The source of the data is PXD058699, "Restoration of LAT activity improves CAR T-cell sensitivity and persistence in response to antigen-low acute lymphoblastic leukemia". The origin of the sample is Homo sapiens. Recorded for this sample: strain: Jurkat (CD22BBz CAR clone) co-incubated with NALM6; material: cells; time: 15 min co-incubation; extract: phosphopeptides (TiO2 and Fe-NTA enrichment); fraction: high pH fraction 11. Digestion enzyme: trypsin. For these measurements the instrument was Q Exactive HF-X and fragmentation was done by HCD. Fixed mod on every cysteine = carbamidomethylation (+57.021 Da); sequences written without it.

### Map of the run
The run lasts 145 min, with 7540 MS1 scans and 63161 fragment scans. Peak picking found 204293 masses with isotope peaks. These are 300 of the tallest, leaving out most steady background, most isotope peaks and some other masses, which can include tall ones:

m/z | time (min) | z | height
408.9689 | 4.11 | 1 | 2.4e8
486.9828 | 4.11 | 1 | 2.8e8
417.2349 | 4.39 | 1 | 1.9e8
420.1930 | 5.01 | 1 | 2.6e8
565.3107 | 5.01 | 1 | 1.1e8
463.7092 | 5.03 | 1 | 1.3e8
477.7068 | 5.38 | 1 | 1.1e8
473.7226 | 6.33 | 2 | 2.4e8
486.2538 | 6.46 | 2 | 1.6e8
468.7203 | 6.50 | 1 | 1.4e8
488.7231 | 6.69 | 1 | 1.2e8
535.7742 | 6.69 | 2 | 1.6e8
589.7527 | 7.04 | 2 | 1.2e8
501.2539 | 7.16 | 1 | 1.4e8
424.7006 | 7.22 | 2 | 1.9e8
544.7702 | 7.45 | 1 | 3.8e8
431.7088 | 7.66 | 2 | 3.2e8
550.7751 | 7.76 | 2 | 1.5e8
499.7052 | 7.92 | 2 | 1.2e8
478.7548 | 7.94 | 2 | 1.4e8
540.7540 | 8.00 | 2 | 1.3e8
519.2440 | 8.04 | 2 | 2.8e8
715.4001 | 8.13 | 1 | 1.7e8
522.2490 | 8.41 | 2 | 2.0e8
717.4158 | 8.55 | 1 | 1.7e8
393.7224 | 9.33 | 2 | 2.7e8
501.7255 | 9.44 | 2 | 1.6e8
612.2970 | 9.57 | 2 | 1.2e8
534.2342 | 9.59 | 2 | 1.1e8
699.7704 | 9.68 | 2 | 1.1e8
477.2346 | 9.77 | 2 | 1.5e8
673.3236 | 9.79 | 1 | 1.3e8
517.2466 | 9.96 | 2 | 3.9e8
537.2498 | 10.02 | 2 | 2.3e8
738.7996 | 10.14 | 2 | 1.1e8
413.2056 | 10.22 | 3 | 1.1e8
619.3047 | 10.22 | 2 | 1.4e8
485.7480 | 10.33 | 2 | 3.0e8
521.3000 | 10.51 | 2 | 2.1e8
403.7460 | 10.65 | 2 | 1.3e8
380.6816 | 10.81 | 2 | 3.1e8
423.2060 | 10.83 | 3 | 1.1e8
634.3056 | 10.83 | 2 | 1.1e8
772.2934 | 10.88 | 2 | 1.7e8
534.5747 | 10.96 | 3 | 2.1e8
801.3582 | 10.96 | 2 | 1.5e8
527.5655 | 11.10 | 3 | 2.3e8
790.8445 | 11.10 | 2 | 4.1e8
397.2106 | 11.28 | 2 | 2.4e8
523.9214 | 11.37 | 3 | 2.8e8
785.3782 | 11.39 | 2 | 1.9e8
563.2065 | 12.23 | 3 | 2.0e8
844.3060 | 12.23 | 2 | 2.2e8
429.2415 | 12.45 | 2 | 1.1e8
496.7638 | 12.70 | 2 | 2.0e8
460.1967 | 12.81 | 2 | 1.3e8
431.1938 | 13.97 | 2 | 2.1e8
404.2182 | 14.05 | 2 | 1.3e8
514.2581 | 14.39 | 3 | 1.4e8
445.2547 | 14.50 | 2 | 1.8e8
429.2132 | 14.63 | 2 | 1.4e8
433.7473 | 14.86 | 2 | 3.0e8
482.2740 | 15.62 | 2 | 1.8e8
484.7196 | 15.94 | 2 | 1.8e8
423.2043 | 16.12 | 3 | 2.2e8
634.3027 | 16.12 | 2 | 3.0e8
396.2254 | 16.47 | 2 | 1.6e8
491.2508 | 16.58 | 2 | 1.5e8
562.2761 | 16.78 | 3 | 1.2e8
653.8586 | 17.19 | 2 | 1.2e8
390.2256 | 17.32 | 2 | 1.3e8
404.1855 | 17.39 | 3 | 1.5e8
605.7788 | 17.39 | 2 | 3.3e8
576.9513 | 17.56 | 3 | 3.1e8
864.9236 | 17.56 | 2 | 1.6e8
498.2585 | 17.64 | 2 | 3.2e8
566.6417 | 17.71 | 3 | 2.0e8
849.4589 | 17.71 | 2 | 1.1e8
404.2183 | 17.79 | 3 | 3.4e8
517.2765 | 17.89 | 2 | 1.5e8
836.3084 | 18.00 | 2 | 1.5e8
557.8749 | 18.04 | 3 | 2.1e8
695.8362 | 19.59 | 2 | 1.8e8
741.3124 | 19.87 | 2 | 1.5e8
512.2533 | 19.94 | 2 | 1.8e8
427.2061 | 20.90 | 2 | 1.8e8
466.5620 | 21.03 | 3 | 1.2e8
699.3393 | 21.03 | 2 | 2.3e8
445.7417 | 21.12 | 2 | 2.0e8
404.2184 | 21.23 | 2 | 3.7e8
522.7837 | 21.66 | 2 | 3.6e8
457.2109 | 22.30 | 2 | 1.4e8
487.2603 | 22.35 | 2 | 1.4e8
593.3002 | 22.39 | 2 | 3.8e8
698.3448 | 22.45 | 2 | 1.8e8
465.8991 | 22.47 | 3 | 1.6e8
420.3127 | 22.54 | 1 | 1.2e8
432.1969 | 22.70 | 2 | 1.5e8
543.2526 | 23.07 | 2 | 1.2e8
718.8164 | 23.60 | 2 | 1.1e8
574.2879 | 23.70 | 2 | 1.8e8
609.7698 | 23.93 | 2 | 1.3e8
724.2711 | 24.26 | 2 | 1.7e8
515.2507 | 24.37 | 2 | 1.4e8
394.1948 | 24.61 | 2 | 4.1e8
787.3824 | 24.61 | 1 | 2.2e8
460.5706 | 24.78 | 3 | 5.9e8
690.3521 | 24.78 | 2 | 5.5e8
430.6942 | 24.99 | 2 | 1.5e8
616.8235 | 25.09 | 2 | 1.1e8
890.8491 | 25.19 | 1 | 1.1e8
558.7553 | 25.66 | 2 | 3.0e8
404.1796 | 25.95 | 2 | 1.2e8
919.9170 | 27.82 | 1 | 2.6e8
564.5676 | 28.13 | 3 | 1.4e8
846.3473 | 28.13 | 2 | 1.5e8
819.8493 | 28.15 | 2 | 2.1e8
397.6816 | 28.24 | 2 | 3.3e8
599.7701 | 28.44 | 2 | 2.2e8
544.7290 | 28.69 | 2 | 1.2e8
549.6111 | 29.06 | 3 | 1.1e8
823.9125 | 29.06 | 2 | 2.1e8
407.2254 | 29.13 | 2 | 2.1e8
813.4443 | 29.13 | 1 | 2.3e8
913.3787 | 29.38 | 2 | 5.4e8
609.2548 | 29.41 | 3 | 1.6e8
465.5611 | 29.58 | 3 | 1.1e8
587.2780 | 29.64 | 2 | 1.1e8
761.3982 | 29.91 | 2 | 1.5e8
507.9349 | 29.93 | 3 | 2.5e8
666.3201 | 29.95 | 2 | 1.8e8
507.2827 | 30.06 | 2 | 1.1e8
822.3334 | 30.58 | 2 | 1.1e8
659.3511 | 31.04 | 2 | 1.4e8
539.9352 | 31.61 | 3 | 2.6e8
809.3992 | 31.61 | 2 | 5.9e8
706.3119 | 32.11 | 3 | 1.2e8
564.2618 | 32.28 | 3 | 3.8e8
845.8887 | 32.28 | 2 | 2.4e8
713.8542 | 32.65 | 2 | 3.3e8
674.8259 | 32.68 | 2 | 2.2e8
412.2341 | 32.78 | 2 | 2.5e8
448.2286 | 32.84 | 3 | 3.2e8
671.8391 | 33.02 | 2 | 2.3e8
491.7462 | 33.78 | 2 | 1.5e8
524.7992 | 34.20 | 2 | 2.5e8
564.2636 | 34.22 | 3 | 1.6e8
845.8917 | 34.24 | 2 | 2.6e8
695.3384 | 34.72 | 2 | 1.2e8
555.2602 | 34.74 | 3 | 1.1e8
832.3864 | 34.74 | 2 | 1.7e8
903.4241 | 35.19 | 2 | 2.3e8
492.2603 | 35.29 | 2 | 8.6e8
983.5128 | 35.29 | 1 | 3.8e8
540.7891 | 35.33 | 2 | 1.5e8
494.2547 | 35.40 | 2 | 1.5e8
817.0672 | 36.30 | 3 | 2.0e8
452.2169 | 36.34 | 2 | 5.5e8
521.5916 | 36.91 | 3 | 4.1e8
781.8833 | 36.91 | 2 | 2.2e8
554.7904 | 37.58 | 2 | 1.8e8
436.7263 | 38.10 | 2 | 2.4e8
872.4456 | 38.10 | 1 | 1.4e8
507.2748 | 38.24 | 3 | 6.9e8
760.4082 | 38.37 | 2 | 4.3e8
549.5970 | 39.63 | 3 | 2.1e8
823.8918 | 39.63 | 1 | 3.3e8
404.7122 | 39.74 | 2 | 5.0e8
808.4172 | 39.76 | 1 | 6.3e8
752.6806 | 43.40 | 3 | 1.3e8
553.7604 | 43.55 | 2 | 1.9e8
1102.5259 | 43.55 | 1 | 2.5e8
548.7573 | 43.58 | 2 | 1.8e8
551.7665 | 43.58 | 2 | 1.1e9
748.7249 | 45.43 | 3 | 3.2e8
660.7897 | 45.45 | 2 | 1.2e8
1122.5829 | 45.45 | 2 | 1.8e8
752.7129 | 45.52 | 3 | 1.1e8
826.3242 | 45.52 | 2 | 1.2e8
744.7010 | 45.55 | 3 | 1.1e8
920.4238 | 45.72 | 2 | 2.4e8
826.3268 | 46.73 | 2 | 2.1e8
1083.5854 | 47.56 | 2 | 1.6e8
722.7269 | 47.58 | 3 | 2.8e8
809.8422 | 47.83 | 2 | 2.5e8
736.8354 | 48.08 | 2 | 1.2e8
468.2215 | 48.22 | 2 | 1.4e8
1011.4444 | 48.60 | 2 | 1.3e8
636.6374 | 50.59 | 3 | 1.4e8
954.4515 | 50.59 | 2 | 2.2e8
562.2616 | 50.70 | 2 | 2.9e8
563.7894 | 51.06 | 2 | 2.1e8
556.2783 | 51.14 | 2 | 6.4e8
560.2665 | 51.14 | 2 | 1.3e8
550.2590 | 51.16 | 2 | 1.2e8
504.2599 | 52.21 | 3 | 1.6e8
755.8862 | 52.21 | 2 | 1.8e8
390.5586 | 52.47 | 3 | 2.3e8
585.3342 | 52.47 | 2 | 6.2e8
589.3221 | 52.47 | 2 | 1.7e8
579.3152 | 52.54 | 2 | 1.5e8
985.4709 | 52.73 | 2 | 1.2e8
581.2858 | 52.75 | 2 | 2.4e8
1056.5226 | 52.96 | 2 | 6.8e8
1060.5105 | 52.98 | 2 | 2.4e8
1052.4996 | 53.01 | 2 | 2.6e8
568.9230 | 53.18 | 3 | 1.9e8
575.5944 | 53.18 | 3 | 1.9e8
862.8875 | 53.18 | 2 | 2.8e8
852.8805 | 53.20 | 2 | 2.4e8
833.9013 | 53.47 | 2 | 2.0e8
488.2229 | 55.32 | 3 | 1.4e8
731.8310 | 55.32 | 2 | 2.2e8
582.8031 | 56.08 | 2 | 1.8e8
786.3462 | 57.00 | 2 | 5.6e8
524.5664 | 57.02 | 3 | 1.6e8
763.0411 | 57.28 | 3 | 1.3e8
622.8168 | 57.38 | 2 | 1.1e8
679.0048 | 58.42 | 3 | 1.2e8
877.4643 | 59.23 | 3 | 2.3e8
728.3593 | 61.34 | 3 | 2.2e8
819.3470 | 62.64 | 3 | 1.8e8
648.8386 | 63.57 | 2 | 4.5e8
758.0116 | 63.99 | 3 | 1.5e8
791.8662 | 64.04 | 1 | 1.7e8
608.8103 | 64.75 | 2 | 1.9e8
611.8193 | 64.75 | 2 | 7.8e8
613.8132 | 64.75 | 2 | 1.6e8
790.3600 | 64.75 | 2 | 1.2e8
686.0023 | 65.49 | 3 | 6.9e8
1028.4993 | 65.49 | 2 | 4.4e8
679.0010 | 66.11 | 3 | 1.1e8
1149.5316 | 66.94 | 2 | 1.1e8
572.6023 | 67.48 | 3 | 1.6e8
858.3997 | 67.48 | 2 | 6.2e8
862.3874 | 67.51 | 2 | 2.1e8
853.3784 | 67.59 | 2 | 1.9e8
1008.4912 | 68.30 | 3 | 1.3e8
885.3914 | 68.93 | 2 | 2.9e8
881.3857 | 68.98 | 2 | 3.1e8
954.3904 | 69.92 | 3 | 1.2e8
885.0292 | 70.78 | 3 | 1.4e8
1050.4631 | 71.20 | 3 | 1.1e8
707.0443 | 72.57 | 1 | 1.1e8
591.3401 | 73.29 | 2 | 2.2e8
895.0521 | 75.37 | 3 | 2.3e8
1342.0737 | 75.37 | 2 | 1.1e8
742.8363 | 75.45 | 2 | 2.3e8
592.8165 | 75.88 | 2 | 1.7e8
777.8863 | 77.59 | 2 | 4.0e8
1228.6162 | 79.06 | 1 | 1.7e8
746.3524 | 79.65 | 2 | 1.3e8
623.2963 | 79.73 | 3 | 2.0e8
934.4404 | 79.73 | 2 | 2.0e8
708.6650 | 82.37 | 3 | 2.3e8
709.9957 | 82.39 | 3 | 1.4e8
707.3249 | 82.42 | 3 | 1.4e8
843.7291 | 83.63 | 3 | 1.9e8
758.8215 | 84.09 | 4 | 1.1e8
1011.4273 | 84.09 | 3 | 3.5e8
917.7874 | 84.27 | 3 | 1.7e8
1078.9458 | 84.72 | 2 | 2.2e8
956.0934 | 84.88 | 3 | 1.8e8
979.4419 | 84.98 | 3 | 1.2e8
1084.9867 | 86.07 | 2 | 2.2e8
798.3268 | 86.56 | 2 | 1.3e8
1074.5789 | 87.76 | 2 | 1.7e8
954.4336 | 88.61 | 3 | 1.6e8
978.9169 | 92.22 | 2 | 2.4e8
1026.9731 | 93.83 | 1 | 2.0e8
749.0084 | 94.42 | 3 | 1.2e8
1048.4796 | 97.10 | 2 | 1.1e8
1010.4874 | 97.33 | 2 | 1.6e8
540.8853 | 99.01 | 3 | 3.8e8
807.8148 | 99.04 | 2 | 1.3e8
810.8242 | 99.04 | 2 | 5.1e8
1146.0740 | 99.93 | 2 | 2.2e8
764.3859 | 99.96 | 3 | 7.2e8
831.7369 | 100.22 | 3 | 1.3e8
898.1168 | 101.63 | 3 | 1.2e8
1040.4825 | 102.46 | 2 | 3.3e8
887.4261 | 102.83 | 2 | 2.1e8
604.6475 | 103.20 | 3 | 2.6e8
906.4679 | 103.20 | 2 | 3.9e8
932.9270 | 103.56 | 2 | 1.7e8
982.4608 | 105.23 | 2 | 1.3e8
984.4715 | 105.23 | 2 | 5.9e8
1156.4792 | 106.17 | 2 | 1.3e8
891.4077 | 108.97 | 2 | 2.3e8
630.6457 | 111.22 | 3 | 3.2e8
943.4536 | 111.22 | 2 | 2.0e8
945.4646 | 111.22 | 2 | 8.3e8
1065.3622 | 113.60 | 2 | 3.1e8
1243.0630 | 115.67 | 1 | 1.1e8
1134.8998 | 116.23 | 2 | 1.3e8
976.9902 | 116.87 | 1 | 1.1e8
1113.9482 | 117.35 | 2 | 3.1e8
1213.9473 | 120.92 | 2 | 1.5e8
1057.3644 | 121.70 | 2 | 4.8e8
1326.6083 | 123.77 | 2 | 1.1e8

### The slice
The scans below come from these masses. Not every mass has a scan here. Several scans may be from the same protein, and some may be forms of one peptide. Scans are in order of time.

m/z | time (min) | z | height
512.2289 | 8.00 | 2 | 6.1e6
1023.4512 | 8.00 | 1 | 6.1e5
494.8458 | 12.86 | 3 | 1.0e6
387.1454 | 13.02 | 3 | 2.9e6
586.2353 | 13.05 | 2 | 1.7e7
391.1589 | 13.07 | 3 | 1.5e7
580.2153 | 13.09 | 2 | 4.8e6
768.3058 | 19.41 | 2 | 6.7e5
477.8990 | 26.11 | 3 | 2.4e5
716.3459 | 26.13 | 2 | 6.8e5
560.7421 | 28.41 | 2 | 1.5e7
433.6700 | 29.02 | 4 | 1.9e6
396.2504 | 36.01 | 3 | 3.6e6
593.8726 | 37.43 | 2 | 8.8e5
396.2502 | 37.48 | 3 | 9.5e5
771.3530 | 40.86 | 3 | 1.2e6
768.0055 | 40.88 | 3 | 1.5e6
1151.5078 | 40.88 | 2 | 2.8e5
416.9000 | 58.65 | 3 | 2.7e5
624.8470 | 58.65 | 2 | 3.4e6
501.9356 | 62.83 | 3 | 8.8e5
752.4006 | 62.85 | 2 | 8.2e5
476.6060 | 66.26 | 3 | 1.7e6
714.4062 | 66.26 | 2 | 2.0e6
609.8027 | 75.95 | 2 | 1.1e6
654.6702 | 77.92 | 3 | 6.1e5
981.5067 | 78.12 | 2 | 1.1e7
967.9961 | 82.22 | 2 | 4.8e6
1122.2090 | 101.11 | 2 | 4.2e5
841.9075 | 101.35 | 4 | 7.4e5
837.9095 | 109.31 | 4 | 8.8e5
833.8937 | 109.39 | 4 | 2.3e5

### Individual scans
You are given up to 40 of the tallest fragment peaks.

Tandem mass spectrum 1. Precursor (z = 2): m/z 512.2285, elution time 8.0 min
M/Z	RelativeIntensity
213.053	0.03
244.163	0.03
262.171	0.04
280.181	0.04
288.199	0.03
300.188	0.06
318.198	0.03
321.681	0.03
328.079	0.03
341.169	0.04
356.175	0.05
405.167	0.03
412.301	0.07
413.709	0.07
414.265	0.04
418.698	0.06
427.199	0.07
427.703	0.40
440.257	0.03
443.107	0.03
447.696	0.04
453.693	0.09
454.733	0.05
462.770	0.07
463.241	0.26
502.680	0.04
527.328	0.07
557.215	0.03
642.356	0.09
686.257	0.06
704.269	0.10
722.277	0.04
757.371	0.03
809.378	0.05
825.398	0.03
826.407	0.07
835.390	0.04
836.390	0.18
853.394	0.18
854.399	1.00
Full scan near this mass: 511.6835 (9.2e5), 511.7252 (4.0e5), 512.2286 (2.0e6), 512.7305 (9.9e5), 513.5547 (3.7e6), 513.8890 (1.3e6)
Fragment ions: y2-H2O = 262.171, y2 = 280.181, y5^2+ = 321.681, y3 = 412.301, y7-H3PO4^2+ = 413.709, y7-H2O^2+ = 453.693, precursor-H3PO4^2+ = 463.241, y4 = 527.328, y5 = 642.356, y7-H3PO4 = 826.407
Peptide candidates:
1. VS[+79.9663]DDDK[+4.0251]EK[+4.0251] (0.99)

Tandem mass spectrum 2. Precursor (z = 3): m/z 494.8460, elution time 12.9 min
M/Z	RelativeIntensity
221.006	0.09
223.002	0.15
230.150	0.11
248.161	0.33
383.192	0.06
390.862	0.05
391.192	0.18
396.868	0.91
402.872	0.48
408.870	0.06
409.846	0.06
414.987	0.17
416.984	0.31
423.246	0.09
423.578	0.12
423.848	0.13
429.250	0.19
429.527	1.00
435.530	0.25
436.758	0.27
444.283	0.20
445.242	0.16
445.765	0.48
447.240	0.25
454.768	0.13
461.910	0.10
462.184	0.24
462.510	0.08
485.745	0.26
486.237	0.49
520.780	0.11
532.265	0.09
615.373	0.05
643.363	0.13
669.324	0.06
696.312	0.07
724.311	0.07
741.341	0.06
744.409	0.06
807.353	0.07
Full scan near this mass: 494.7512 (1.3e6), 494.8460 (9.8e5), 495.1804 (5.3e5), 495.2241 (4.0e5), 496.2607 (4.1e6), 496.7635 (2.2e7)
Fragment ions: precursor-H3PO4^3+ = 462.184, y4 = 532.265, y5 = 669.324
Peptide candidates:
1. S[+79.9663]RS[+79.9663]RS[+79.9663]HGYHR (0.45)

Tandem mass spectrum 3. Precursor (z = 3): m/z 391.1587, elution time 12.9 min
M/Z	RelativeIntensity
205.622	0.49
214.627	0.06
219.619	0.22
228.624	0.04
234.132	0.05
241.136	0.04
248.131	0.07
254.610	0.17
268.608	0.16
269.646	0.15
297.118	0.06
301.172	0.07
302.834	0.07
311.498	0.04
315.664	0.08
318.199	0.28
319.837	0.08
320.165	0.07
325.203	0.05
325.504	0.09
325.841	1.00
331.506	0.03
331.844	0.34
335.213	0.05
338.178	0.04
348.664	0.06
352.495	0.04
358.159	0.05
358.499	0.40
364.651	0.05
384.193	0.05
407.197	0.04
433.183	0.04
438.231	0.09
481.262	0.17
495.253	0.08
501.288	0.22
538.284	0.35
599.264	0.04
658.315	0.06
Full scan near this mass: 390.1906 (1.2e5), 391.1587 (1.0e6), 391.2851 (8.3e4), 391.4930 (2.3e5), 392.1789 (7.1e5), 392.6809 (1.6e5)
Fragment ions: y3^2+ = 241.136, b4-H3PO4^2+ = 268.608, y4^2+ = 269.646, b5-H3PO4^2+ = 297.118, y2-NH3 = 301.172, y2 = 318.199, y5^2+ = 338.178, precursor-H3PO4^3+ = 358.499, y3 = 481.262, y4 = 538.284, y5-NH3 = 658.315
Peptide candidates:
1. S[+79.9663]R[+6.0201]S[+79.9663]HGYHR[+6.0201] (0.98)

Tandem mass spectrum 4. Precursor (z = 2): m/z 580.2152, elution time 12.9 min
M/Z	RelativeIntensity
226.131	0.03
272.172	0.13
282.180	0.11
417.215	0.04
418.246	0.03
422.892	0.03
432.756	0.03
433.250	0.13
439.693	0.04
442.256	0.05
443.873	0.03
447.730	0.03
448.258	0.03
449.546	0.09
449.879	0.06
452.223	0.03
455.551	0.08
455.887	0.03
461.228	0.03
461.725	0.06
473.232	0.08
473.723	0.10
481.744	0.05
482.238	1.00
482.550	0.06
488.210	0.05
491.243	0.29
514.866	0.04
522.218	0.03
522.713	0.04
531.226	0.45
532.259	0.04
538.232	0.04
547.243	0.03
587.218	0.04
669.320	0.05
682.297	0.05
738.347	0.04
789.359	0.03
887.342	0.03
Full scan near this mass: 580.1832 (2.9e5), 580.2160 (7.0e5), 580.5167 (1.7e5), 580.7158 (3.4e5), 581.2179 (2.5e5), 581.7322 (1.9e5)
Fragment ions: b2-H3PO4 = 226.131, y7-H3PO4^2+ = 447.730, y7-NH3^2+ = 488.210, precursor-H3PO4^2+ = 531.226, y4 = 532.259, b5-H3PO4 = 587.218, y5 = 669.320, y6-H3PO4 = 738.347, b7-H3PO4 = 887.342
Peptide candidates:
1. S[+79.9663]RS[+79.9663]HGYHR (0.99)

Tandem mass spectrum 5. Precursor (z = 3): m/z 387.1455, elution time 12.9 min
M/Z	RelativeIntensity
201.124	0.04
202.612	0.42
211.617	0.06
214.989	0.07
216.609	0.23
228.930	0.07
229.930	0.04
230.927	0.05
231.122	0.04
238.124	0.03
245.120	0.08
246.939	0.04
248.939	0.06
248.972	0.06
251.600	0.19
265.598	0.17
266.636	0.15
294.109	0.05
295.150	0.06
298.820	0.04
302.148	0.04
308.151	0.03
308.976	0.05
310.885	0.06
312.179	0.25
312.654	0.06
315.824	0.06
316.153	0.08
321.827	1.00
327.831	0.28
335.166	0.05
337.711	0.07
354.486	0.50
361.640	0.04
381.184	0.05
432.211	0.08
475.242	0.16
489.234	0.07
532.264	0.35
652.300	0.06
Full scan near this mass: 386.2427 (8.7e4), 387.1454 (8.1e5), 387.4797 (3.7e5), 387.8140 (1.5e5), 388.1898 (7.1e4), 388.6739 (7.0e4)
Fragment ions: y3^2+ = 238.124, b4-H3PO4^2+ = 265.598, y4^2+ = 266.636, b5-H3PO4^2+ = 294.109, y2-NH3 = 295.150, y2 = 312.179, y5^2+ = 335.166, precursor-H3PO4^3+ = 354.486, y3 = 475.242, y4 = 532.264, y5-NH3 = 652.300
Peptide candidates:
1. S[+79.9663]RS[+79.9663]HGYHR (0.99)

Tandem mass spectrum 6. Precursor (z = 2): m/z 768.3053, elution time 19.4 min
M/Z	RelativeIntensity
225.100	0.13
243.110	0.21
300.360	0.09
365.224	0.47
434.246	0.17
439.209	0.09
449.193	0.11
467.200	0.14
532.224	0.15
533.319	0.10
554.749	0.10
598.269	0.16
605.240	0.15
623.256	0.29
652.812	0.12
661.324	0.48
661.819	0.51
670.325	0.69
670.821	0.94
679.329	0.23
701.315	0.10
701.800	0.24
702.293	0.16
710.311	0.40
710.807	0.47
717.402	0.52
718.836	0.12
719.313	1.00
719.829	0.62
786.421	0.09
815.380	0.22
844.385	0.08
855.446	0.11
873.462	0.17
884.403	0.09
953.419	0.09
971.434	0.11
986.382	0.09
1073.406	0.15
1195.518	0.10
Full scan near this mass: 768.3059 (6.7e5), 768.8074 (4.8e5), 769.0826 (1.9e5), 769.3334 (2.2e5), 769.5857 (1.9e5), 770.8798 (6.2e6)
Fragment ions: b2-H2O = 225.100, b2 = 243.110, y3 = 365.224, y4-H3PO4 = 434.246, a4 = 439.209, b4-H2O = 449.193, b4 = 467.200, y4 = 532.224, y5-H3PO4 = 533.319, y10-H3PO4^2+ = 554.749, y11-H3PO4^2+ = 598.269, b6-H3PO4 = 623.256, y7-H3PO4 = 717.402, precursor-H3PO4^2+ = 719.313, y7 = 815.380, y8-H3PO4 = 884.403, y9-H3PO4 = 971.434, b9-H2O = 986.382, b10-H3PO4 = 1073.406, y11-H3PO4 = 1195.518
Peptide candidates:
1. NQSHSS[+79.9663]PSVS[+79.9663]PSR[+6.0201] (0.80)
2. NQSHS[+79.9663]SPSVS[+79.9663]PSR[+6.0201] (0.20)

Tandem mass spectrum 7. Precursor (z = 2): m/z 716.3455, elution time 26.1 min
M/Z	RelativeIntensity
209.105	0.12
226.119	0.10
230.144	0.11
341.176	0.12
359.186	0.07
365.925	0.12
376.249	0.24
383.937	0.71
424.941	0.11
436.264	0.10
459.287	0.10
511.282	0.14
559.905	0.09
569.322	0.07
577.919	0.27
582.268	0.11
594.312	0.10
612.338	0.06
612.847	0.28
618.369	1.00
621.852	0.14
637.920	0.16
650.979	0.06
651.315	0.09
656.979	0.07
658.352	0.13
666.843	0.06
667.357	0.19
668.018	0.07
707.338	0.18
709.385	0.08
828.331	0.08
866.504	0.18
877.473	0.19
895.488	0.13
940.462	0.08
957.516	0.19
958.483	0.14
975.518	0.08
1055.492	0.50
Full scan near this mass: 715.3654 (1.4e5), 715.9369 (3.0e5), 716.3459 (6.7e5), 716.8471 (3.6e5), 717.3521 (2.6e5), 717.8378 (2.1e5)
Fragment ions: b3-H2O = 359.186, y3 = 376.249, y4-H3PO4 = 459.287, b5-H2O = 569.322, y9^2+ = 594.312, precursor-H3PO4^2+ = 667.357, precursor-H2O^2+ = 707.338, y6-NH3 = 828.331, y8-H3PO4 = 957.516, y8 = 1055.492
Peptide candidates:
1. EDK[+4.0251]PIQCT[+79.9663]PQK[+4.0251] (0.90)

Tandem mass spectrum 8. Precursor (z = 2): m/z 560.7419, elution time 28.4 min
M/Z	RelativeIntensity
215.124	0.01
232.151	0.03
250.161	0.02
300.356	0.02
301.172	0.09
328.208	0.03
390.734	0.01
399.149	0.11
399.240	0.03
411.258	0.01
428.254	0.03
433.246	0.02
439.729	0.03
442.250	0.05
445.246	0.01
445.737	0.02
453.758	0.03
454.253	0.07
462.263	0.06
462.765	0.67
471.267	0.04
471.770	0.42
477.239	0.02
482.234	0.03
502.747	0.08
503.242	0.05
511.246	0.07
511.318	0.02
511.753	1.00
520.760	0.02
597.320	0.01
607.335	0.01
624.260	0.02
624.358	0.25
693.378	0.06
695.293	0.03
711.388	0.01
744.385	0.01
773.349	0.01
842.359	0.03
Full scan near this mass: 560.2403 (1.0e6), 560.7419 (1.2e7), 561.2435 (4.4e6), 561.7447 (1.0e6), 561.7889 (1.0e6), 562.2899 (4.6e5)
Fragment ions: b2-H3PO4 = 232.151, y2 = 328.208, b3-H3PO4 = 399.149, y3 = 399.240, y7-H3PO4^2+ = 428.254, y7^2+ = 477.239, precursor-H3PO4^2+ = 511.753, y5-NH3 = 607.335, b5-H3PO4 = 624.260, y5 = 624.358, y6-H3PO4 = 693.378, b6-H3PO4 = 695.293, y6-H2O = 773.349, b7-H3PO4 = 842.359
Peptide candidates:
1. S[+79.9663]R[+6.0201]S[+79.9663]PQAFR[+6.0201] (0.99)

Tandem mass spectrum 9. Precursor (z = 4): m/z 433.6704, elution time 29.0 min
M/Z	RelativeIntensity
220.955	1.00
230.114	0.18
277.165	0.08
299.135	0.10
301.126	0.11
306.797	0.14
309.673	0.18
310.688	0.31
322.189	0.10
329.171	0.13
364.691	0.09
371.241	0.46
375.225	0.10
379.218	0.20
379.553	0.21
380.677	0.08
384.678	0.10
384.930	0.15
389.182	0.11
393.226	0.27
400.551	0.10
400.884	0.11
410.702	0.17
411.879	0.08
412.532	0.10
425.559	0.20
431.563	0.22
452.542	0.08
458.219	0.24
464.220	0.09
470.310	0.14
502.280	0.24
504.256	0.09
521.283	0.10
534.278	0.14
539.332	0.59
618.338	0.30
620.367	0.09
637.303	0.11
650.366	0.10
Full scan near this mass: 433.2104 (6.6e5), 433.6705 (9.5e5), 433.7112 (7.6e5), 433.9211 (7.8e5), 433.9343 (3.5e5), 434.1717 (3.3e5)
Fragment ions: y5^2+ = 309.673, y2 = 322.189, y3 = 393.226, y4-NH3 = 504.256, y4 = 521.283, y5 = 618.338
Peptide candidates:
1. YHS[+79.9663]RS[+79.9663]RS[+79.9663]PQAFR (0.80)

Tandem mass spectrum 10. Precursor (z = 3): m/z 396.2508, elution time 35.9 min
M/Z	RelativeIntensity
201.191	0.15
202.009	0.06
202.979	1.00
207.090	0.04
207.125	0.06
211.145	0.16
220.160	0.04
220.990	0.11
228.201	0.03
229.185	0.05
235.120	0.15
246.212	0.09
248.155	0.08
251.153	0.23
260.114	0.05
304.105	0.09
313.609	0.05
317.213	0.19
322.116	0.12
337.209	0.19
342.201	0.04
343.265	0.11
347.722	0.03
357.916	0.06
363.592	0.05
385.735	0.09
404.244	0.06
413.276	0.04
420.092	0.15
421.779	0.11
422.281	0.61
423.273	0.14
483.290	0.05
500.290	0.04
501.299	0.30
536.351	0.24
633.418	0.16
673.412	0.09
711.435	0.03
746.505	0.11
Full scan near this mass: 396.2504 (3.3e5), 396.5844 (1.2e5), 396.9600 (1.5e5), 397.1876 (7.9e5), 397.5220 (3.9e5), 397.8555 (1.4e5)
Fragment ions: y2-H3PO4 = 220.160, b2-H2O = 228.201, b2-NH3 = 229.185, b2 = 246.212, y5-H3PO4^2+ = 251.153, y3-H3PO4 = 317.213, b3 = 343.265, precursor-H3PO4^3+ = 363.592, y4-H3PO4 = 404.244, y8-H3PO4^2+ = 422.281, y5-H3PO4 = 501.299, y6-H3PO4 = 633.418, y7-H3PO4 = 746.505
Peptide candidates:
1. K[+4.0251]IPLK[+4.0251]PSPS[+79.9663]K[+4.0251] (0.75)
2. K[+4.0251]IPLK[+4.0251]PS[+79.9663]PSK[+4.0251] (0.25)

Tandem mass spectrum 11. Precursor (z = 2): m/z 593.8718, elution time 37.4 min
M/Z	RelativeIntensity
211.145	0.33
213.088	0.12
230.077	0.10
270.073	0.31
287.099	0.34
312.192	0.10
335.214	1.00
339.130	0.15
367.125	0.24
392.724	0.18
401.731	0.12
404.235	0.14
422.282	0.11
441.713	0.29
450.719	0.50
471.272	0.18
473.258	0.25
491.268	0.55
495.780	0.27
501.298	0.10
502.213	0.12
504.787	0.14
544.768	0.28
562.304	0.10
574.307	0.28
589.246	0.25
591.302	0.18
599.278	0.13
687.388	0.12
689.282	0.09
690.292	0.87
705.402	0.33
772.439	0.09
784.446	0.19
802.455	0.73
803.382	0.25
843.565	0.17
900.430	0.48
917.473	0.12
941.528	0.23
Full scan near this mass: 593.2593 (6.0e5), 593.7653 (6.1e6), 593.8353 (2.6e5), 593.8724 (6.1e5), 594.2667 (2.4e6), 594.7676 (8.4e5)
Fragment ions: y8-H3PO4^2+ = 422.282, y8^2+ = 471.272, y5-H3PO4 = 501.298, y4 = 502.213, y5 = 599.278, y8-H3PO4 = 843.565, y8 = 941.528
Peptide candidates:
1. K[+4.0251]IPLK[+4.0251]PS[+79.9663]PSK[+4.0251] (0.15)
2. K[+4.0251]IPLK[+4.0251]PSPS[+79.9663]K[+4.0251] (0.15)

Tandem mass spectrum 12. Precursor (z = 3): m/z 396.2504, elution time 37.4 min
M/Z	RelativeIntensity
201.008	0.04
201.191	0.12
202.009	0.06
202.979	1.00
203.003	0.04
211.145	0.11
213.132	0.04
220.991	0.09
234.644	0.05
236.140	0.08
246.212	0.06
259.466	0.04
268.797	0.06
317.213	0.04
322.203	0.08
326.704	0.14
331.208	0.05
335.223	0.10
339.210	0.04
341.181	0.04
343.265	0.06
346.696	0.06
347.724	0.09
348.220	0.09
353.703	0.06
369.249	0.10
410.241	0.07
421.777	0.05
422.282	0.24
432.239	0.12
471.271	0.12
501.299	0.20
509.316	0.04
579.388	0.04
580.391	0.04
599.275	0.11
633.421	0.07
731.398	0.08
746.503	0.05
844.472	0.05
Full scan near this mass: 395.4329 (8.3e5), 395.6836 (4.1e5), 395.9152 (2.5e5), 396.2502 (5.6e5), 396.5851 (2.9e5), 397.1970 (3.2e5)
Fragment ions: b2 = 246.212, y3-H2O = 317.213, y3 = 335.223, b3 = 343.265, y8-H3PO4^2+ = 422.282, y8^2+ = 471.271, y5-H3PO4 = 501.299, y5 = 599.275, y6-H3PO4 = 633.421, y6 = 731.398, y7-H3PO4 = 746.503, y7 = 844.472
Peptide candidates:
1. K[+4.0251]IPLK[+4.0251]PS[+79.9663]PSK[+4.0251] (0.85)
2. K[+4.0251]IPLK[+4.0251]PSPS[+79.9663]K[+4.0251] (0.10)

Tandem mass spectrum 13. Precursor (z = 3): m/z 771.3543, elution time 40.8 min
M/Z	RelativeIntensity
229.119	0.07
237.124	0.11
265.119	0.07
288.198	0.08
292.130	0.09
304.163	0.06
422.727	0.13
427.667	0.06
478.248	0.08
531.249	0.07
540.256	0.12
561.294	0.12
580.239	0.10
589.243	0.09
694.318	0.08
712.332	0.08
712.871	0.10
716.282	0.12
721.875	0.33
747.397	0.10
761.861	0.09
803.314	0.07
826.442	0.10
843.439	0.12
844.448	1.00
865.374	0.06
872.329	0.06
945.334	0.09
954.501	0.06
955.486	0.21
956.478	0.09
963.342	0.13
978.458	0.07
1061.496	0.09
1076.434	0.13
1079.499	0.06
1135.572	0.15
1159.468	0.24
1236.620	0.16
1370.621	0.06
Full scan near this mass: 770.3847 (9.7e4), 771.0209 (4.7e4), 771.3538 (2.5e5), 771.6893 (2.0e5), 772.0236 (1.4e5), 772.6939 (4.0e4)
Fragment ions: y4-NH3^2+ = 229.119, internal TY-CO = 237.124, internal TY = 265.119, y2 = 288.198, internal YQ = 292.130, y8^2+ = 422.727, y9-NH3^2+ = 478.248, b11-H3PO4^2+ = 540.256, y5 = 561.294, b11-H2O^2+ = 580.239, b11^2+ = 589.243, b7 = 716.282, y7 = 747.397, b8 = 803.314, y8-H2O = 826.442, y8 = 844.448, b9-H3PO4 = 865.374, b9-H2O = 945.334, y9-H2O = 954.501, y9-NH3 = 955.486, b9 = 963.342, b10-H3PO4 = 978.458, b10 = 1076.434, b11-H3PO4 = 1079.499, y10 = 1135.572, b11-H2O = 1159.468, y11 = 1236.620, b13-H3PO4 = 1370.621
Peptide candidates:
1. R[+6.0201]AGS[+79.9663]SGNSCITYQPSVSGEHK[+4.0251] (0.45)
2. R[+6.0201]AGSS[+79.9663]GNSCITYQPSVSGEHK[+4.0251] (0.45)

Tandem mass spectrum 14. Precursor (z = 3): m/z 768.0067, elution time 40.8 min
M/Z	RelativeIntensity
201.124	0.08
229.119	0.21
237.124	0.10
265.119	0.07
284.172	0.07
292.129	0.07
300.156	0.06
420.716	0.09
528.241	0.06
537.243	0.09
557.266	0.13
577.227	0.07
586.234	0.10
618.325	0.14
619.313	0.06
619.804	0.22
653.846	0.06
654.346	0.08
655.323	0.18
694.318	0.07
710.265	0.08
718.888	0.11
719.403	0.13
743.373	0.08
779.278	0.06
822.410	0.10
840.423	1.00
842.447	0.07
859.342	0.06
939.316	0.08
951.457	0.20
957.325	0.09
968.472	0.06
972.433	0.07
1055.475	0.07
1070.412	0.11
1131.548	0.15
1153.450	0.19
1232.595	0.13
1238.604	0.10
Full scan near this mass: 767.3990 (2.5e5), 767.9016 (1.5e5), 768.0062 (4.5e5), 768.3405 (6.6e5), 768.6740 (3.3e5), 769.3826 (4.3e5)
Fragment ions: internal TY-CO = 237.124, internal TY = 265.119, y2 = 284.172, internal YQ = 292.129, y8^2+ = 420.716, b11-H3PO4^2+ = 537.243, y5 = 557.266, b11-H2O^2+ = 577.227, b11^2+ = 586.234, b7 = 710.265, y7 = 743.373, y8-H2O = 822.410, y8 = 840.423, b9-H2O = 939.316, y9-NH3 = 951.457, b9 = 957.325, b10-H3PO4 = 972.433, b10 = 1070.412, y10 = 1131.548, b11-H2O = 1153.450, y11 = 1232.595
Peptide candidates:
1. RAGS[+79.9663]SGNSCITYQPSVSGEHK (0.45)
2. RAGSS[+79.9663]GNSCITYQPSVSGEHK (0.40)

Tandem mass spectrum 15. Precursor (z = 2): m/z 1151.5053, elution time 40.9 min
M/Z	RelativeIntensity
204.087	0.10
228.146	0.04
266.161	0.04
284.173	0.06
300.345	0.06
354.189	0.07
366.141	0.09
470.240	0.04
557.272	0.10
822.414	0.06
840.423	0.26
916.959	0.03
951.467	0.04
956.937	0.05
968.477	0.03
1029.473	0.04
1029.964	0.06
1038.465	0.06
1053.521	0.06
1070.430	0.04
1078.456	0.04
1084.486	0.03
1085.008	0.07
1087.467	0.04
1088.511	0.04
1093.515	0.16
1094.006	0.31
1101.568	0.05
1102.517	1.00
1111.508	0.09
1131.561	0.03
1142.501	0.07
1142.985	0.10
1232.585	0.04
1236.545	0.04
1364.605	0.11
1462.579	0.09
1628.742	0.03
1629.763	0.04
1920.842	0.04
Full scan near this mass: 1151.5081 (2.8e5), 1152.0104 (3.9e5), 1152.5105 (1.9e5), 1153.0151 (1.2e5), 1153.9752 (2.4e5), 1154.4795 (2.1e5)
Fragment ions: b2 = 228.146, y2-H2O = 266.161, y2 = 284.173, b4-H3PO4 = 354.189, y4 = 470.240, y5 = 557.272, y8-H2O = 822.414, y8 = 840.423, y9-NH3 = 951.467, y9 = 968.477, b20-H3PO4^2+ = 1029.473, b10 = 1070.430, b20^2+ = 1078.456, precursor-H3PO4^2+ = 1102.517, y10 = 1131.561, precursor-H2O^2+ = 1142.501, precursor-NH3^2+ = 1142.985, y11 = 1232.585, b12-H3PO4 = 1236.545, b13-H3PO4 = 1364.605, b13 = 1462.579, b19-H3PO4 = 1920.842
Peptide candidates:
1. RAGS[+79.9663]SGNSCITYQPSVSGEHK (0.60)
2. RAGSSGNS[+79.9663]CITYQPSVSGEHK (0.20)
3. RAGSS[+79.9663]GNSCITYQPSVSGEHK (0.20)

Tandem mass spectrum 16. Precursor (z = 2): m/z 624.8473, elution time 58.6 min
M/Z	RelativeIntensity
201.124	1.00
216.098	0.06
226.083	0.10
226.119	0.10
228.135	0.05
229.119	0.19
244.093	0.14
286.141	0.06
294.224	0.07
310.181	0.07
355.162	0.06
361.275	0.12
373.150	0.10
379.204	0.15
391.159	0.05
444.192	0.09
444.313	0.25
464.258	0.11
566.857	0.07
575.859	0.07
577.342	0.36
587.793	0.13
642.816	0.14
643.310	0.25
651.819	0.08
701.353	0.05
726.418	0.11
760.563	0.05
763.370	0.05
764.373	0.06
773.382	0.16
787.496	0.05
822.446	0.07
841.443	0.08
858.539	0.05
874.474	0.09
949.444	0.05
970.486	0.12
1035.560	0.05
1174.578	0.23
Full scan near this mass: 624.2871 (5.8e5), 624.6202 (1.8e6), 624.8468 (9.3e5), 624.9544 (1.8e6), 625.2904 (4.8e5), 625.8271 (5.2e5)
Fragment ions: a2 = 216.098, b2-H2O = 226.083, b2 = 244.093, y3 = 361.275, b3-H2O = 373.150, b3 = 391.159, b4-H2O = 444.192, y4-H3PO4 = 444.313, precursor-H3PO4^2+ = 575.859, y7-H3PO4 = 760.563, y6 = 787.496, y7 = 858.539
Peptide candidates:
1. ENFALK[+4.0251]T[+79.9663]PLK[+4.0251] (0.99)

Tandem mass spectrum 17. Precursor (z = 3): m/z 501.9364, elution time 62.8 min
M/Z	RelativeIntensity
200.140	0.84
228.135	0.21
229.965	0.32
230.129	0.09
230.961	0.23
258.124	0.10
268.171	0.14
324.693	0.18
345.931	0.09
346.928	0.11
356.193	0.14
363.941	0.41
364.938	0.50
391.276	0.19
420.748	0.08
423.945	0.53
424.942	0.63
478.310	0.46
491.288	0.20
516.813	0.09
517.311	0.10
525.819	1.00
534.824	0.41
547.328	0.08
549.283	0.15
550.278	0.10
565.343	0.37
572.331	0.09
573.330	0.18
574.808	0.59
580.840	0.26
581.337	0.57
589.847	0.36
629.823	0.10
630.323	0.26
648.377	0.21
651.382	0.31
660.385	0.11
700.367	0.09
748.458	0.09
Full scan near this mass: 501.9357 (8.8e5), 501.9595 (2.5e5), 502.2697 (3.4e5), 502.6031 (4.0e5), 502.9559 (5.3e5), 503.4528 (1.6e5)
Fragment ions: a2 = 200.140, b2 = 228.135, y2 = 268.171, b3 = 356.193, y7-H3PO4^2+ = 420.748, y4 = 478.310, y9-H3PO4^2+ = 525.819, y5-H3PO4 = 547.328, y9^2+ = 574.808, y10-H3PO4^2+ = 589.847, y10-NH3^2+ = 630.323
Peptide candidates:
1. NLQPLMR[+6.0201]S[+79.9663]PISR[+6.0201] (0.99)

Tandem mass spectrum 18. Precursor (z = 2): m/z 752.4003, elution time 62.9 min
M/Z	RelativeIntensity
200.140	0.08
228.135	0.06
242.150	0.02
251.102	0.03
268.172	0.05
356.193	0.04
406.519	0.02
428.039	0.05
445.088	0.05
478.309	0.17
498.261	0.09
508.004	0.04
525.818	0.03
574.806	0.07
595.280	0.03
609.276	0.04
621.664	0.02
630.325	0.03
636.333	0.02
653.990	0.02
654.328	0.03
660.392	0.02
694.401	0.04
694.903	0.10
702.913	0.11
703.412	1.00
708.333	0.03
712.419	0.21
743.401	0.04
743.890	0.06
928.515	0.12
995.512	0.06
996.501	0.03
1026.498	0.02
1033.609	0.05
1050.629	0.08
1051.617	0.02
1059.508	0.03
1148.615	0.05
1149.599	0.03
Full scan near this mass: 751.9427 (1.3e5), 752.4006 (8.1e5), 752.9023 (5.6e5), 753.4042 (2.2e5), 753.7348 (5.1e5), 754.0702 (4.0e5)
Fragment ions: a2 = 200.140, b2 = 228.135, internal LQ = 242.150, y2 = 268.172, b3 = 356.193, y4 = 478.309, y9-H3PO4^2+ = 525.818, y9^2+ = 574.806, y10-NH3^2+ = 630.325, precursor-H3PO4^2+ = 703.412, precursor-H2O^2+ = 743.401, precursor-NH3^2+ = 743.890, b8-H3PO4 = 928.515, b8 = 1026.498, y9-H3PO4 = 1050.629, y9 = 1148.615
Peptide candidates:
1. NLQPLMR[+6.0201]S[+79.9663]PISR[+6.0201] (0.45)

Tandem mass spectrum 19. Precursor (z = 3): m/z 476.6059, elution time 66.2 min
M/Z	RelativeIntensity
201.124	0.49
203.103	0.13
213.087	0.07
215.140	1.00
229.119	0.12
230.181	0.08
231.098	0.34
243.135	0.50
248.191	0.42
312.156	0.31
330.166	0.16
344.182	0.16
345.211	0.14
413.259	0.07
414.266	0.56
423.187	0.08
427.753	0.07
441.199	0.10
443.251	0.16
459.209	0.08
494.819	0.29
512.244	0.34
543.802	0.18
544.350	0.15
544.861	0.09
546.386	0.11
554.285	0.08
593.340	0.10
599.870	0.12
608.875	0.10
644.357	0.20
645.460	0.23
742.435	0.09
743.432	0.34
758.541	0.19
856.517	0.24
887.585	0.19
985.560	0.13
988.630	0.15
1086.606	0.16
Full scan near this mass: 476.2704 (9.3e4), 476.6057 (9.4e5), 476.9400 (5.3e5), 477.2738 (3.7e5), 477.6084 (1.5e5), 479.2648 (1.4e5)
Fragment ions: internal VT = 201.124, internal TE-CO = 203.103, internal TE-H2O = 213.087, a2 = 215.140, internal EV = 229.119, y2-H2O = 230.181, internal TE = 231.098, b2 = 243.135, y2 = 248.191, internal EVT-H2O = 312.156, internal EVT = 330.166, internal TEI = 344.182, y4-H3PO4 = 414.266, b4 = 443.251, internal EVTE = 459.209, y9-H3PO4^2+ = 494.819, y4 = 512.244, y9^2+ = 543.802, y10-H3PO4^2+ = 544.350, y5-H3PO4 = 546.386, b5-H2O = 554.285, y10^2+ = 593.340, y11-H3PO4^2+ = 608.875, y5 = 644.357, y6-H3PO4 = 645.460, y6 = 743.432, y7-H3PO4 = 758.541, y7 = 856.517, y8-H3PO4 = 887.585, y8 = 985.560, y9-H3PO4 = 988.630, y9 = 1086.606
Peptide candidates:
1. LEVTEIVK[+4.0251]PS[+79.9663]PK[+4.0251] (0.99)

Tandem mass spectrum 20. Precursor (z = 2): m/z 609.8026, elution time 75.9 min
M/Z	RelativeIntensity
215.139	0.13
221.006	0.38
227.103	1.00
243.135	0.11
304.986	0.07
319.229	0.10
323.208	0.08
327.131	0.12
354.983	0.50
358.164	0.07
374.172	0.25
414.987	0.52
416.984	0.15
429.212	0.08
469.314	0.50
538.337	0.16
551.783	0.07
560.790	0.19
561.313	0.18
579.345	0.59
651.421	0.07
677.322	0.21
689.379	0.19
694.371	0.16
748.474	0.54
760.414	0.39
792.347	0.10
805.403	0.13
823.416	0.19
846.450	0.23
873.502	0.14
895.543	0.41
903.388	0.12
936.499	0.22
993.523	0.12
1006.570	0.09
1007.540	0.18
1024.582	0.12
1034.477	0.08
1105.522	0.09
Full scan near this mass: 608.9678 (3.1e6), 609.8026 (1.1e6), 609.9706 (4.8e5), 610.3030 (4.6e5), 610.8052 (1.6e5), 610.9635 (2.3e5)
Fragment ions: y3-H3PO4 = 319.229, internal IED = 358.164, y5-H3PO4 = 579.345, y5 = 677.322, y6-H3PO4 = 694.371, y6 = 792.347, y7-H3PO4 = 823.416, y7-H2O = 903.388, y8-H3PO4 = 936.499, y9-H3PO4 = 1007.540, y8 = 1034.477, y9 = 1105.522
Peptide candidates:
1. IAIEDPYS[+79.9663]VK[+4.0251] (0.99)

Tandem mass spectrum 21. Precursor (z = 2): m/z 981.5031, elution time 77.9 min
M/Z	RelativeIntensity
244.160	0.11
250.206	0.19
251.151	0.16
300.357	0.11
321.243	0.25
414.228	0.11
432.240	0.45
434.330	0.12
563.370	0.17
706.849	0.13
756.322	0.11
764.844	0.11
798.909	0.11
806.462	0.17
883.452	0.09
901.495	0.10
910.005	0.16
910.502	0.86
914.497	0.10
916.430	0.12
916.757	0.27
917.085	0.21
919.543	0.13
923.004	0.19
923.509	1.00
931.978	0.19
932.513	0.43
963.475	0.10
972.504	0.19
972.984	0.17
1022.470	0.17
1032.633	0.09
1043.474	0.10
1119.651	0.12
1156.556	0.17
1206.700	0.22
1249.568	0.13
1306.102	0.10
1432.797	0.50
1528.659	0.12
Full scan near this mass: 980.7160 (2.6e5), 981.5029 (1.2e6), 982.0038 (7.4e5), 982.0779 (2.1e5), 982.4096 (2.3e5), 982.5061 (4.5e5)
Fragment ions: b2-H2O = 244.160, y2 = 250.206, y3 = 321.243, b4-H3PO4 = 432.240, y4 = 434.330, y5 = 563.370, b6 = 756.322, b13^2+ = 764.844, y7 = 806.462, y8 = 919.543, precursor-H3PO4^2+ = 932.513, precursor-H2O^2+ = 972.504, precursor-NH3^2+ = 972.984, y9 = 1032.633, b9 = 1043.474, y10 = 1119.651, b10 = 1156.556, y11 = 1206.700, y13 = 1432.797, b13 = 1528.659
Peptide candidates:
1. K[+4.0251]ETS[+79.9663]PESSLIQDEIAVK[+4.0251] (0.95)

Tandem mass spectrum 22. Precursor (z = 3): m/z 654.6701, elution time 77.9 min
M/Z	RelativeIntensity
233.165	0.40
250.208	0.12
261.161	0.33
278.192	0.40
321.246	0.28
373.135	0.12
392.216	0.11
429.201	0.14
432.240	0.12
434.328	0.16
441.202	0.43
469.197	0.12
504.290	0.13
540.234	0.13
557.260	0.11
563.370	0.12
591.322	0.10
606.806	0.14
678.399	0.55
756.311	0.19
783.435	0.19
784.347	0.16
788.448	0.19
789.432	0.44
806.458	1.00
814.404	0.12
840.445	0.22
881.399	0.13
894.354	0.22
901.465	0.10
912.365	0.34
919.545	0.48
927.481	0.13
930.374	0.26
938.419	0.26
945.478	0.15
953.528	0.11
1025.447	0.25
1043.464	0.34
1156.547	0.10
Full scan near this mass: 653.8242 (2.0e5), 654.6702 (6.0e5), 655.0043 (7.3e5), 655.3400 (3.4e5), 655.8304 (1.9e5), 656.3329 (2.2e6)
The same neutral mass as scan 21, at another charge and at about the same time. Shared peaks include that scan's b9, b10, y2, y3, y4, y5, y7 and y8.
Fragment ions: y2 = 250.208, y3 = 321.246, internal QDE = 373.135, internal DEIA = 429.201, b4-H3PO4 = 432.240, y4 = 434.328, y5 = 563.370, y6 = 678.399, b6 = 756.311, y7-H2O = 788.448, y7-NH3 = 789.432, y7 = 806.458, b8-H2O = 912.365, y8 = 919.545, b8 = 930.374, b9-H3PO4 = 945.478, b9-H2O = 1025.447, b9 = 1043.464, b10 = 1156.547
Peptide candidates:
1. K[+4.0251]ETS[+79.9663]PESSLIQDEIAVK[+4.0251] (0.85)
2. K[+4.0251]ET[+79.9663]SPESSLIQDEIAVK[+4.0251] (0.10)

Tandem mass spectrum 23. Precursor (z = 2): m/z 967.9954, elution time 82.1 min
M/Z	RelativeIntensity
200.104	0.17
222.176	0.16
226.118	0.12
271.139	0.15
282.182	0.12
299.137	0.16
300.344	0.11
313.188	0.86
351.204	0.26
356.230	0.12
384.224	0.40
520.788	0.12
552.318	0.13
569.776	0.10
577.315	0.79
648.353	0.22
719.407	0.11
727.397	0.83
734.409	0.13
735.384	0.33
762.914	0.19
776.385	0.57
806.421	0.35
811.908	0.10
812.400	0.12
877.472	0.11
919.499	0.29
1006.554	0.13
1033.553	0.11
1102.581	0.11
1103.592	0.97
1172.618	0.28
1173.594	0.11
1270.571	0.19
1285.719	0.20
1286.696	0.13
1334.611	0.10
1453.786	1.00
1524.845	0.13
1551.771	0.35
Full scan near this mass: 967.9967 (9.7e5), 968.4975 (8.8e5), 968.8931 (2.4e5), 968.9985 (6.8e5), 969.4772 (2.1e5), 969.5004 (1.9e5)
Fragment ions: b2 = 200.104, internal IAP = 282.182, b3 = 313.188, a4 = 356.230, b4 = 384.224, b6 = 552.318, y11-H3PO4^2+ = 727.397, y12-H3PO4^2+ = 762.914, y11^2+ = 776.385, y12^2+ = 811.908, y8-H3PO4 = 1172.618, y8 = 1270.571, y11-H3PO4 = 1453.786, y11 = 1551.771
Peptide candidates:
1. QAIAPALPT[+79.9663]Y[+79.9663]HLWK[+4.0251]R[+6.0201] (0.30)

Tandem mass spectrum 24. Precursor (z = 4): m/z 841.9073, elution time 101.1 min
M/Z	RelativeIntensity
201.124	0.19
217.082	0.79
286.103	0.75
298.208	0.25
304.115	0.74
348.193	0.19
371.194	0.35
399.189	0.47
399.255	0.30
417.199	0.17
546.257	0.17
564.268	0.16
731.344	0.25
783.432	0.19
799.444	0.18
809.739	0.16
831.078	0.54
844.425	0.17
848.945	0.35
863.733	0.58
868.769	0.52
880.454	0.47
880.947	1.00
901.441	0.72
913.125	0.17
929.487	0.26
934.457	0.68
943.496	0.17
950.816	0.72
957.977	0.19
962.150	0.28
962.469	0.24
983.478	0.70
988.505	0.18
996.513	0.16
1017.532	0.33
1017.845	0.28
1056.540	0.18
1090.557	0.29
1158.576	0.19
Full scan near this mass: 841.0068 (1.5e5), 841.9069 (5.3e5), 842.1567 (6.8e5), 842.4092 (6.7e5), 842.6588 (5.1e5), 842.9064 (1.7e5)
Fragment ions: internal SL = 201.124, b2 = 217.082, b3-H2O = 286.103, y2 = 298.208, b3 = 304.115, internal SLF = 348.193, b4-H2O = 399.189, y3 = 399.255, b4 = 417.199, b5-H2O = 546.257, b5 = 564.268, y15-CH4SO^2+ = 848.945, y22^3+ = 863.733, y15^2+ = 880.947, y23^3+ = 901.441, y24^3+ = 934.457, y17-H3PO4^2+ = 957.977, y25^3+ = 983.478, y10 = 1158.576
Peptide candidates:
1. TDSLFVLPSR[+6.0201]DDAT[+79.9663]PVR[+6.0201]DEPM[+15.9949]DAESITFK[+4.0251] (0.75)
2. TDSLFVLPS[+79.9663]R[+6.0201]DDATPVR[+6.0201]DEPM[+15.9949]DAESITFK[+4.0251] (0.15)

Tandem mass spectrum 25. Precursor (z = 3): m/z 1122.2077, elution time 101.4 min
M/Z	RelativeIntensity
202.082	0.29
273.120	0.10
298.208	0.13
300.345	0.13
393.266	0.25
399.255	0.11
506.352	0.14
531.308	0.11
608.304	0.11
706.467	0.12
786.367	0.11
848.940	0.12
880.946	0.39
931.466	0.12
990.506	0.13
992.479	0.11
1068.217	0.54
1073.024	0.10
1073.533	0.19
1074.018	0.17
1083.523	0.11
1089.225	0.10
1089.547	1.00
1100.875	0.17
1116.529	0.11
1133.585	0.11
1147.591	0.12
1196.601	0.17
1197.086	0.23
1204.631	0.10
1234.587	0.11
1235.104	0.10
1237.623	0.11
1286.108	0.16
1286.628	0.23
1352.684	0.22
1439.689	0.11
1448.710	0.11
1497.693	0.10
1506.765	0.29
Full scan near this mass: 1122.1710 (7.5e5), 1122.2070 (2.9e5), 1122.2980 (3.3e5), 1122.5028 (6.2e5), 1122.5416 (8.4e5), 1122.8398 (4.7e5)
Fragment ions: y2 = 298.208, y3 = 399.255, y15-CH4SO^2+ = 848.940, y15^2+ = 880.946, y16^2+ = 931.466, b18-H3PO4^2+ = 990.506, y19-H2O^2+ = 1073.024, y19-H2O^2+ M+1 = 1073.533, precursor-H3PO4^3+ = 1089.547, precursor-CH4SO^3+ = 1100.875, precursor-NH3^3+ = 1116.529, b22-H3PO4^2+ = 1234.587, y24-NH3^2+ = 1352.684, b14-H3PO4 = 1506.765
Peptide candidates:
1. T[+79.9663]DSLFVLPSR[+6.0201]DDATPVR[+6.0201]DEPM[+15.9949]DAESITFK[+4.0251] (0.25)
2. TDSLFVLPSR[+6.0201]DDAT[+79.9663]PVR[+6.0201]DEPM[+15.9949]DAESITFK[+4.0251] (0.15)
3. TDS[+79.9663]LFVLPSR[+6.0201]DDATPVR[+6.0201]DEPM[+15.9949]DAESITFK[+4.0251] (0.15)

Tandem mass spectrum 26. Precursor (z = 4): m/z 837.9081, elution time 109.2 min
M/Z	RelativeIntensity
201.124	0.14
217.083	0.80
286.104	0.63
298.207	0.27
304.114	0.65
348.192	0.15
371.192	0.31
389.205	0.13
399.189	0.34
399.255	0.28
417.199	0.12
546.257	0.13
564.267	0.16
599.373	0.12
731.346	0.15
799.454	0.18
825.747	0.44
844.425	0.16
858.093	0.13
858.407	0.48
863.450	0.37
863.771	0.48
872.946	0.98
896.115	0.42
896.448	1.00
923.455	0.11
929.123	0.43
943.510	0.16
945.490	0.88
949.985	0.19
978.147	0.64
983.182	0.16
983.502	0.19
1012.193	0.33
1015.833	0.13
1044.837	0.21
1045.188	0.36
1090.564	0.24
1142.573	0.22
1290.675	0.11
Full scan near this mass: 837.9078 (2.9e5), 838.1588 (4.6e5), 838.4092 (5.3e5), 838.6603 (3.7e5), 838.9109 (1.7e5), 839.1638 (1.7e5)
Fragment ions: internal SL = 201.124, b2 = 217.083, b3-H2O = 286.104, y2 = 298.207, b3 = 304.114, internal SLF = 348.192, a4 = 389.205, b4-H2O = 399.189, y3 = 399.255, b4 = 417.199, b5-H2O = 546.257, b5 = 564.267, y5 = 599.373, y7 = 799.454, y22^3+ = 858.407, y15^2+ = 872.946, y24^3+ = 929.123, y17-H3PO4^2+ = 949.985, y25^3+ = 978.147, y26^3+ = 1015.833, y10 = 1142.573
Peptide candidates:
1. TDSLFVLPSR[+6.0201]DDAT[+79.9663]PVR[+6.0201]DEPMDAESITFK[+4.0251] (0.80)
2. TDSLFVLPS[+79.9663]R[+6.0201]DDATPVR[+6.0201]DEPMDAESITFK[+4.0251] (0.10)

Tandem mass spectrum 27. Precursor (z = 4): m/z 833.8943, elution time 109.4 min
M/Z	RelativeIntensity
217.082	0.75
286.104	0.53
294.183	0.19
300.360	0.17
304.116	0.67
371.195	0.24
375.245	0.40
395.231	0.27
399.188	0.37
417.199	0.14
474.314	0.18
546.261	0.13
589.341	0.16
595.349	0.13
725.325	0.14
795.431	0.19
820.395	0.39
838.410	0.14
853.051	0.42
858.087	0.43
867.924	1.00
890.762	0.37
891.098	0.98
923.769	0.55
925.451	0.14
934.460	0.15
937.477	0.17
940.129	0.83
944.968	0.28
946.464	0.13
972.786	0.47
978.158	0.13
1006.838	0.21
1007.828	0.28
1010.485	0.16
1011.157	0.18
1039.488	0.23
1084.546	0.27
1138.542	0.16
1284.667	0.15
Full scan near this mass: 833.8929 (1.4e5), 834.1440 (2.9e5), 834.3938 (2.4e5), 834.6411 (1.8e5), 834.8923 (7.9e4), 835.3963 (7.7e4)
Fragment ions: b2 = 217.082, b3-H2O = 286.104, y2 = 294.183, b3 = 304.116, y3 = 395.231, b4-H2O = 399.188, b4 = 417.199, b5-H2O = 546.261, y5 = 595.349, y7 = 795.431, y22^3+ = 853.051, y15^2+ = 867.924, y24^3+ = 923.769, y17-H3PO4^2+ = 944.968, y25^3+ = 972.786, y26^3+ = 1010.485, y27^3+ = 1039.488, y10 = 1138.542
Peptide candidates:
1. TDSLFVLPSRDDAT[+79.9663]PVRDEPMDAESITFK (0.70)
2. TDSLFVLPS[+79.9663]RDDATPVRDEPMDAESITFK (0.20)

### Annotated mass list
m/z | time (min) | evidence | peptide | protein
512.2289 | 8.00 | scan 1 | VS[+79.9663]DDDK[+4.0251]EK[+4.0251] | MTDH
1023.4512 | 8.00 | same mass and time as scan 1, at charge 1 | VS[+79.9663]DDDK[+4.0251]EK[+4.0251] | MTDH
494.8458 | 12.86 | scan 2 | S[+79.9663]RS[+79.9663]RS[+79.9663]HGYHR (only a guess) | RBBP6, if the peptide is right
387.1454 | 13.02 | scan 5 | S[+79.9663]RS[+79.9663]HGYHR | RBBP6
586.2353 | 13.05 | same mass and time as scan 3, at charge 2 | S[+79.9663]R[+6.0201]S[+79.9663]HGYHR[+6.0201] | RBBP6
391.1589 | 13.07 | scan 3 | S[+79.9663]R[+6.0201]S[+79.9663]HGYHR[+6.0201] | RBBP6
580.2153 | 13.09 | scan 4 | S[+79.9663]RS[+79.9663]HGYHR | RBBP6
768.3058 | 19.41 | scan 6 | NQSHSS[+79.9663]PSVS[+79.9663]PSR[+6.0201] (site uncertain) | RBBP6
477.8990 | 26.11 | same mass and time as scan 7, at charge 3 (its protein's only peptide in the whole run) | EDK[+4.0251]PIQCT[+79.9663]PQK[+4.0251] | TUT7 (rests on one peptide)
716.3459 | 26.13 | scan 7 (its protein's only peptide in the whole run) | EDK[+4.0251]PIQCT[+79.9663]PQK[+4.0251] | TUT7 (rests on one peptide)
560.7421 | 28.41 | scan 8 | S[+79.9663]R[+6.0201]S[+79.9663]PQAFR[+6.0201] | RBBP6
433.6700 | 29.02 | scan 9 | YHS[+79.9663]RS[+79.9663]RS[+79.9663]PQAFR (uncertain) | RBBP6, if the peptide is right
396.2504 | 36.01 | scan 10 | K[+4.0251]IPLK[+4.0251]PSPS[+79.9663]K[+4.0251] (site uncertain) | PIP5K1A (or a close relative)
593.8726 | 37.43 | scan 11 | K[+4.0251]IPLK[+4.0251]PS[+79.9663]PSK[+4.0251] (only a guess) | PIP5K1A (or a close relative), if the peptide is right
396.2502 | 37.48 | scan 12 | K[+4.0251]IPLK[+4.0251]PS[+79.9663]PSK[+4.0251] (site uncertain) | PIP5K1A (or a close relative)
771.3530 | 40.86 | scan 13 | R[+6.0201]AGS[+79.9663]SGNSCITYQPSVSGEHK[+4.0251] (site uncertain) | PIP5K1A
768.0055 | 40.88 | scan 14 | RAGS[+79.9663]SGNSCITYQPSVSGEHK (site uncertain) | PIP5K1A
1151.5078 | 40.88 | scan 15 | RAGS[+79.9663]SGNSCITYQPSVSGEHK (site uncertain) | PIP5K1A
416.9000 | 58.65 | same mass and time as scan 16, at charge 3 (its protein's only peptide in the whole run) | ENFALK[+4.0251]T[+79.9663]PLK[+4.0251] | HMMR (rests on one peptide)
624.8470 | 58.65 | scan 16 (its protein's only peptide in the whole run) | ENFALK[+4.0251]T[+79.9663]PLK[+4.0251] | HMMR (rests on one peptide)
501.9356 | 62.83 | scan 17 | NLQPLMR[+6.0201]S[+79.9663]PISR[+6.0201] | RBBP6
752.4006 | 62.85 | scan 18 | NLQPLMR[+6.0201]S[+79.9663]PISR[+6.0201] (only a guess) | RBBP6, if the peptide is right
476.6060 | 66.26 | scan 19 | LEVTEIVK[+4.0251]PS[+79.9663]PK[+4.0251] | RBBP6
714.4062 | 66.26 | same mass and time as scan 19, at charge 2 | LEVTEIVK[+4.0251]PS[+79.9663]PK[+4.0251] | RBBP6
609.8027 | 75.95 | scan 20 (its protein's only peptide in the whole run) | IAIEDPYS[+79.9663]VK[+4.0251] | TUT7 (rests on one peptide)
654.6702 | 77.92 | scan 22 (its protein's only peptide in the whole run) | K[+4.0251]ETS[+79.9663]PESSLIQDEIAVK[+4.0251] (site uncertain) | MAP2 (rests on one peptide)
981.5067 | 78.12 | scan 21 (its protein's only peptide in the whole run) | K[+4.0251]ETS[+79.9663]PESSLIQDEIAVK[+4.0251] | MAP2 (rests on one peptide)
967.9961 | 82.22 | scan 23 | QAIAPALPT[+79.9663]Y[+79.9663]HLWK[+4.0251]R[+6.0201] (only a guess) | -
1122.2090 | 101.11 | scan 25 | T[+79.9663]DSLFVLPSR[+6.0201]DDATPVR[+6.0201]DEPM[+15.9949]DAESITFK[+4.0251] (only a guess) | RBBP6, if the peptide is right
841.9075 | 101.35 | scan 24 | TDSLFVLPSR[+6.0201]DDAT[+79.9663]PVR[+6.0201]DEPM[+15.9949]DAESITFK[+4.0251] (site uncertain) | RBBP6
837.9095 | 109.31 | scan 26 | TDSLFVLPSR[+6.0201]DDAT[+79.9663]PVR[+6.0201]DEPMDAESITFK[+4.0251] (site uncertain) | RBBP6
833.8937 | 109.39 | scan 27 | TDSLFVLPSRDDAT[+79.9663]PVRDEPMDAESITFK (site uncertain) | RBBP6

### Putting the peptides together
- Scans 3, 4, 5, 6, 8, 17, 19, 24, 26 and 27: 6 peptides of E3 ubiquitin-protein ligase RBBP6 (RBBP6, Q7Z6E9). These scans cover residues 353-364, 748-755, 770-777, 971-999, 1170-1181 and 1690-1702 of its 1792 residues. Scans 2, 9, 18 and 25 may belong here too.
- Scans 7 and 20: 2 peptides of Terminal uridylyltransferase 7 (TUT7, Q5VYS8). These scans cover residues 593-602 and 1407-1417 of its 1495 residues.
- Scans 10, 12, 13, 14 and 15: 2 peptides of Phosphatidylinositol 4-phosphate 5-kinase type-1 alpha (PIP5K1A, Q99755). These scans cover residues 452-461 and 472-492 of its 562 residues. 1 of the peptides could also come from a close relative. Scan 11 may belong here too.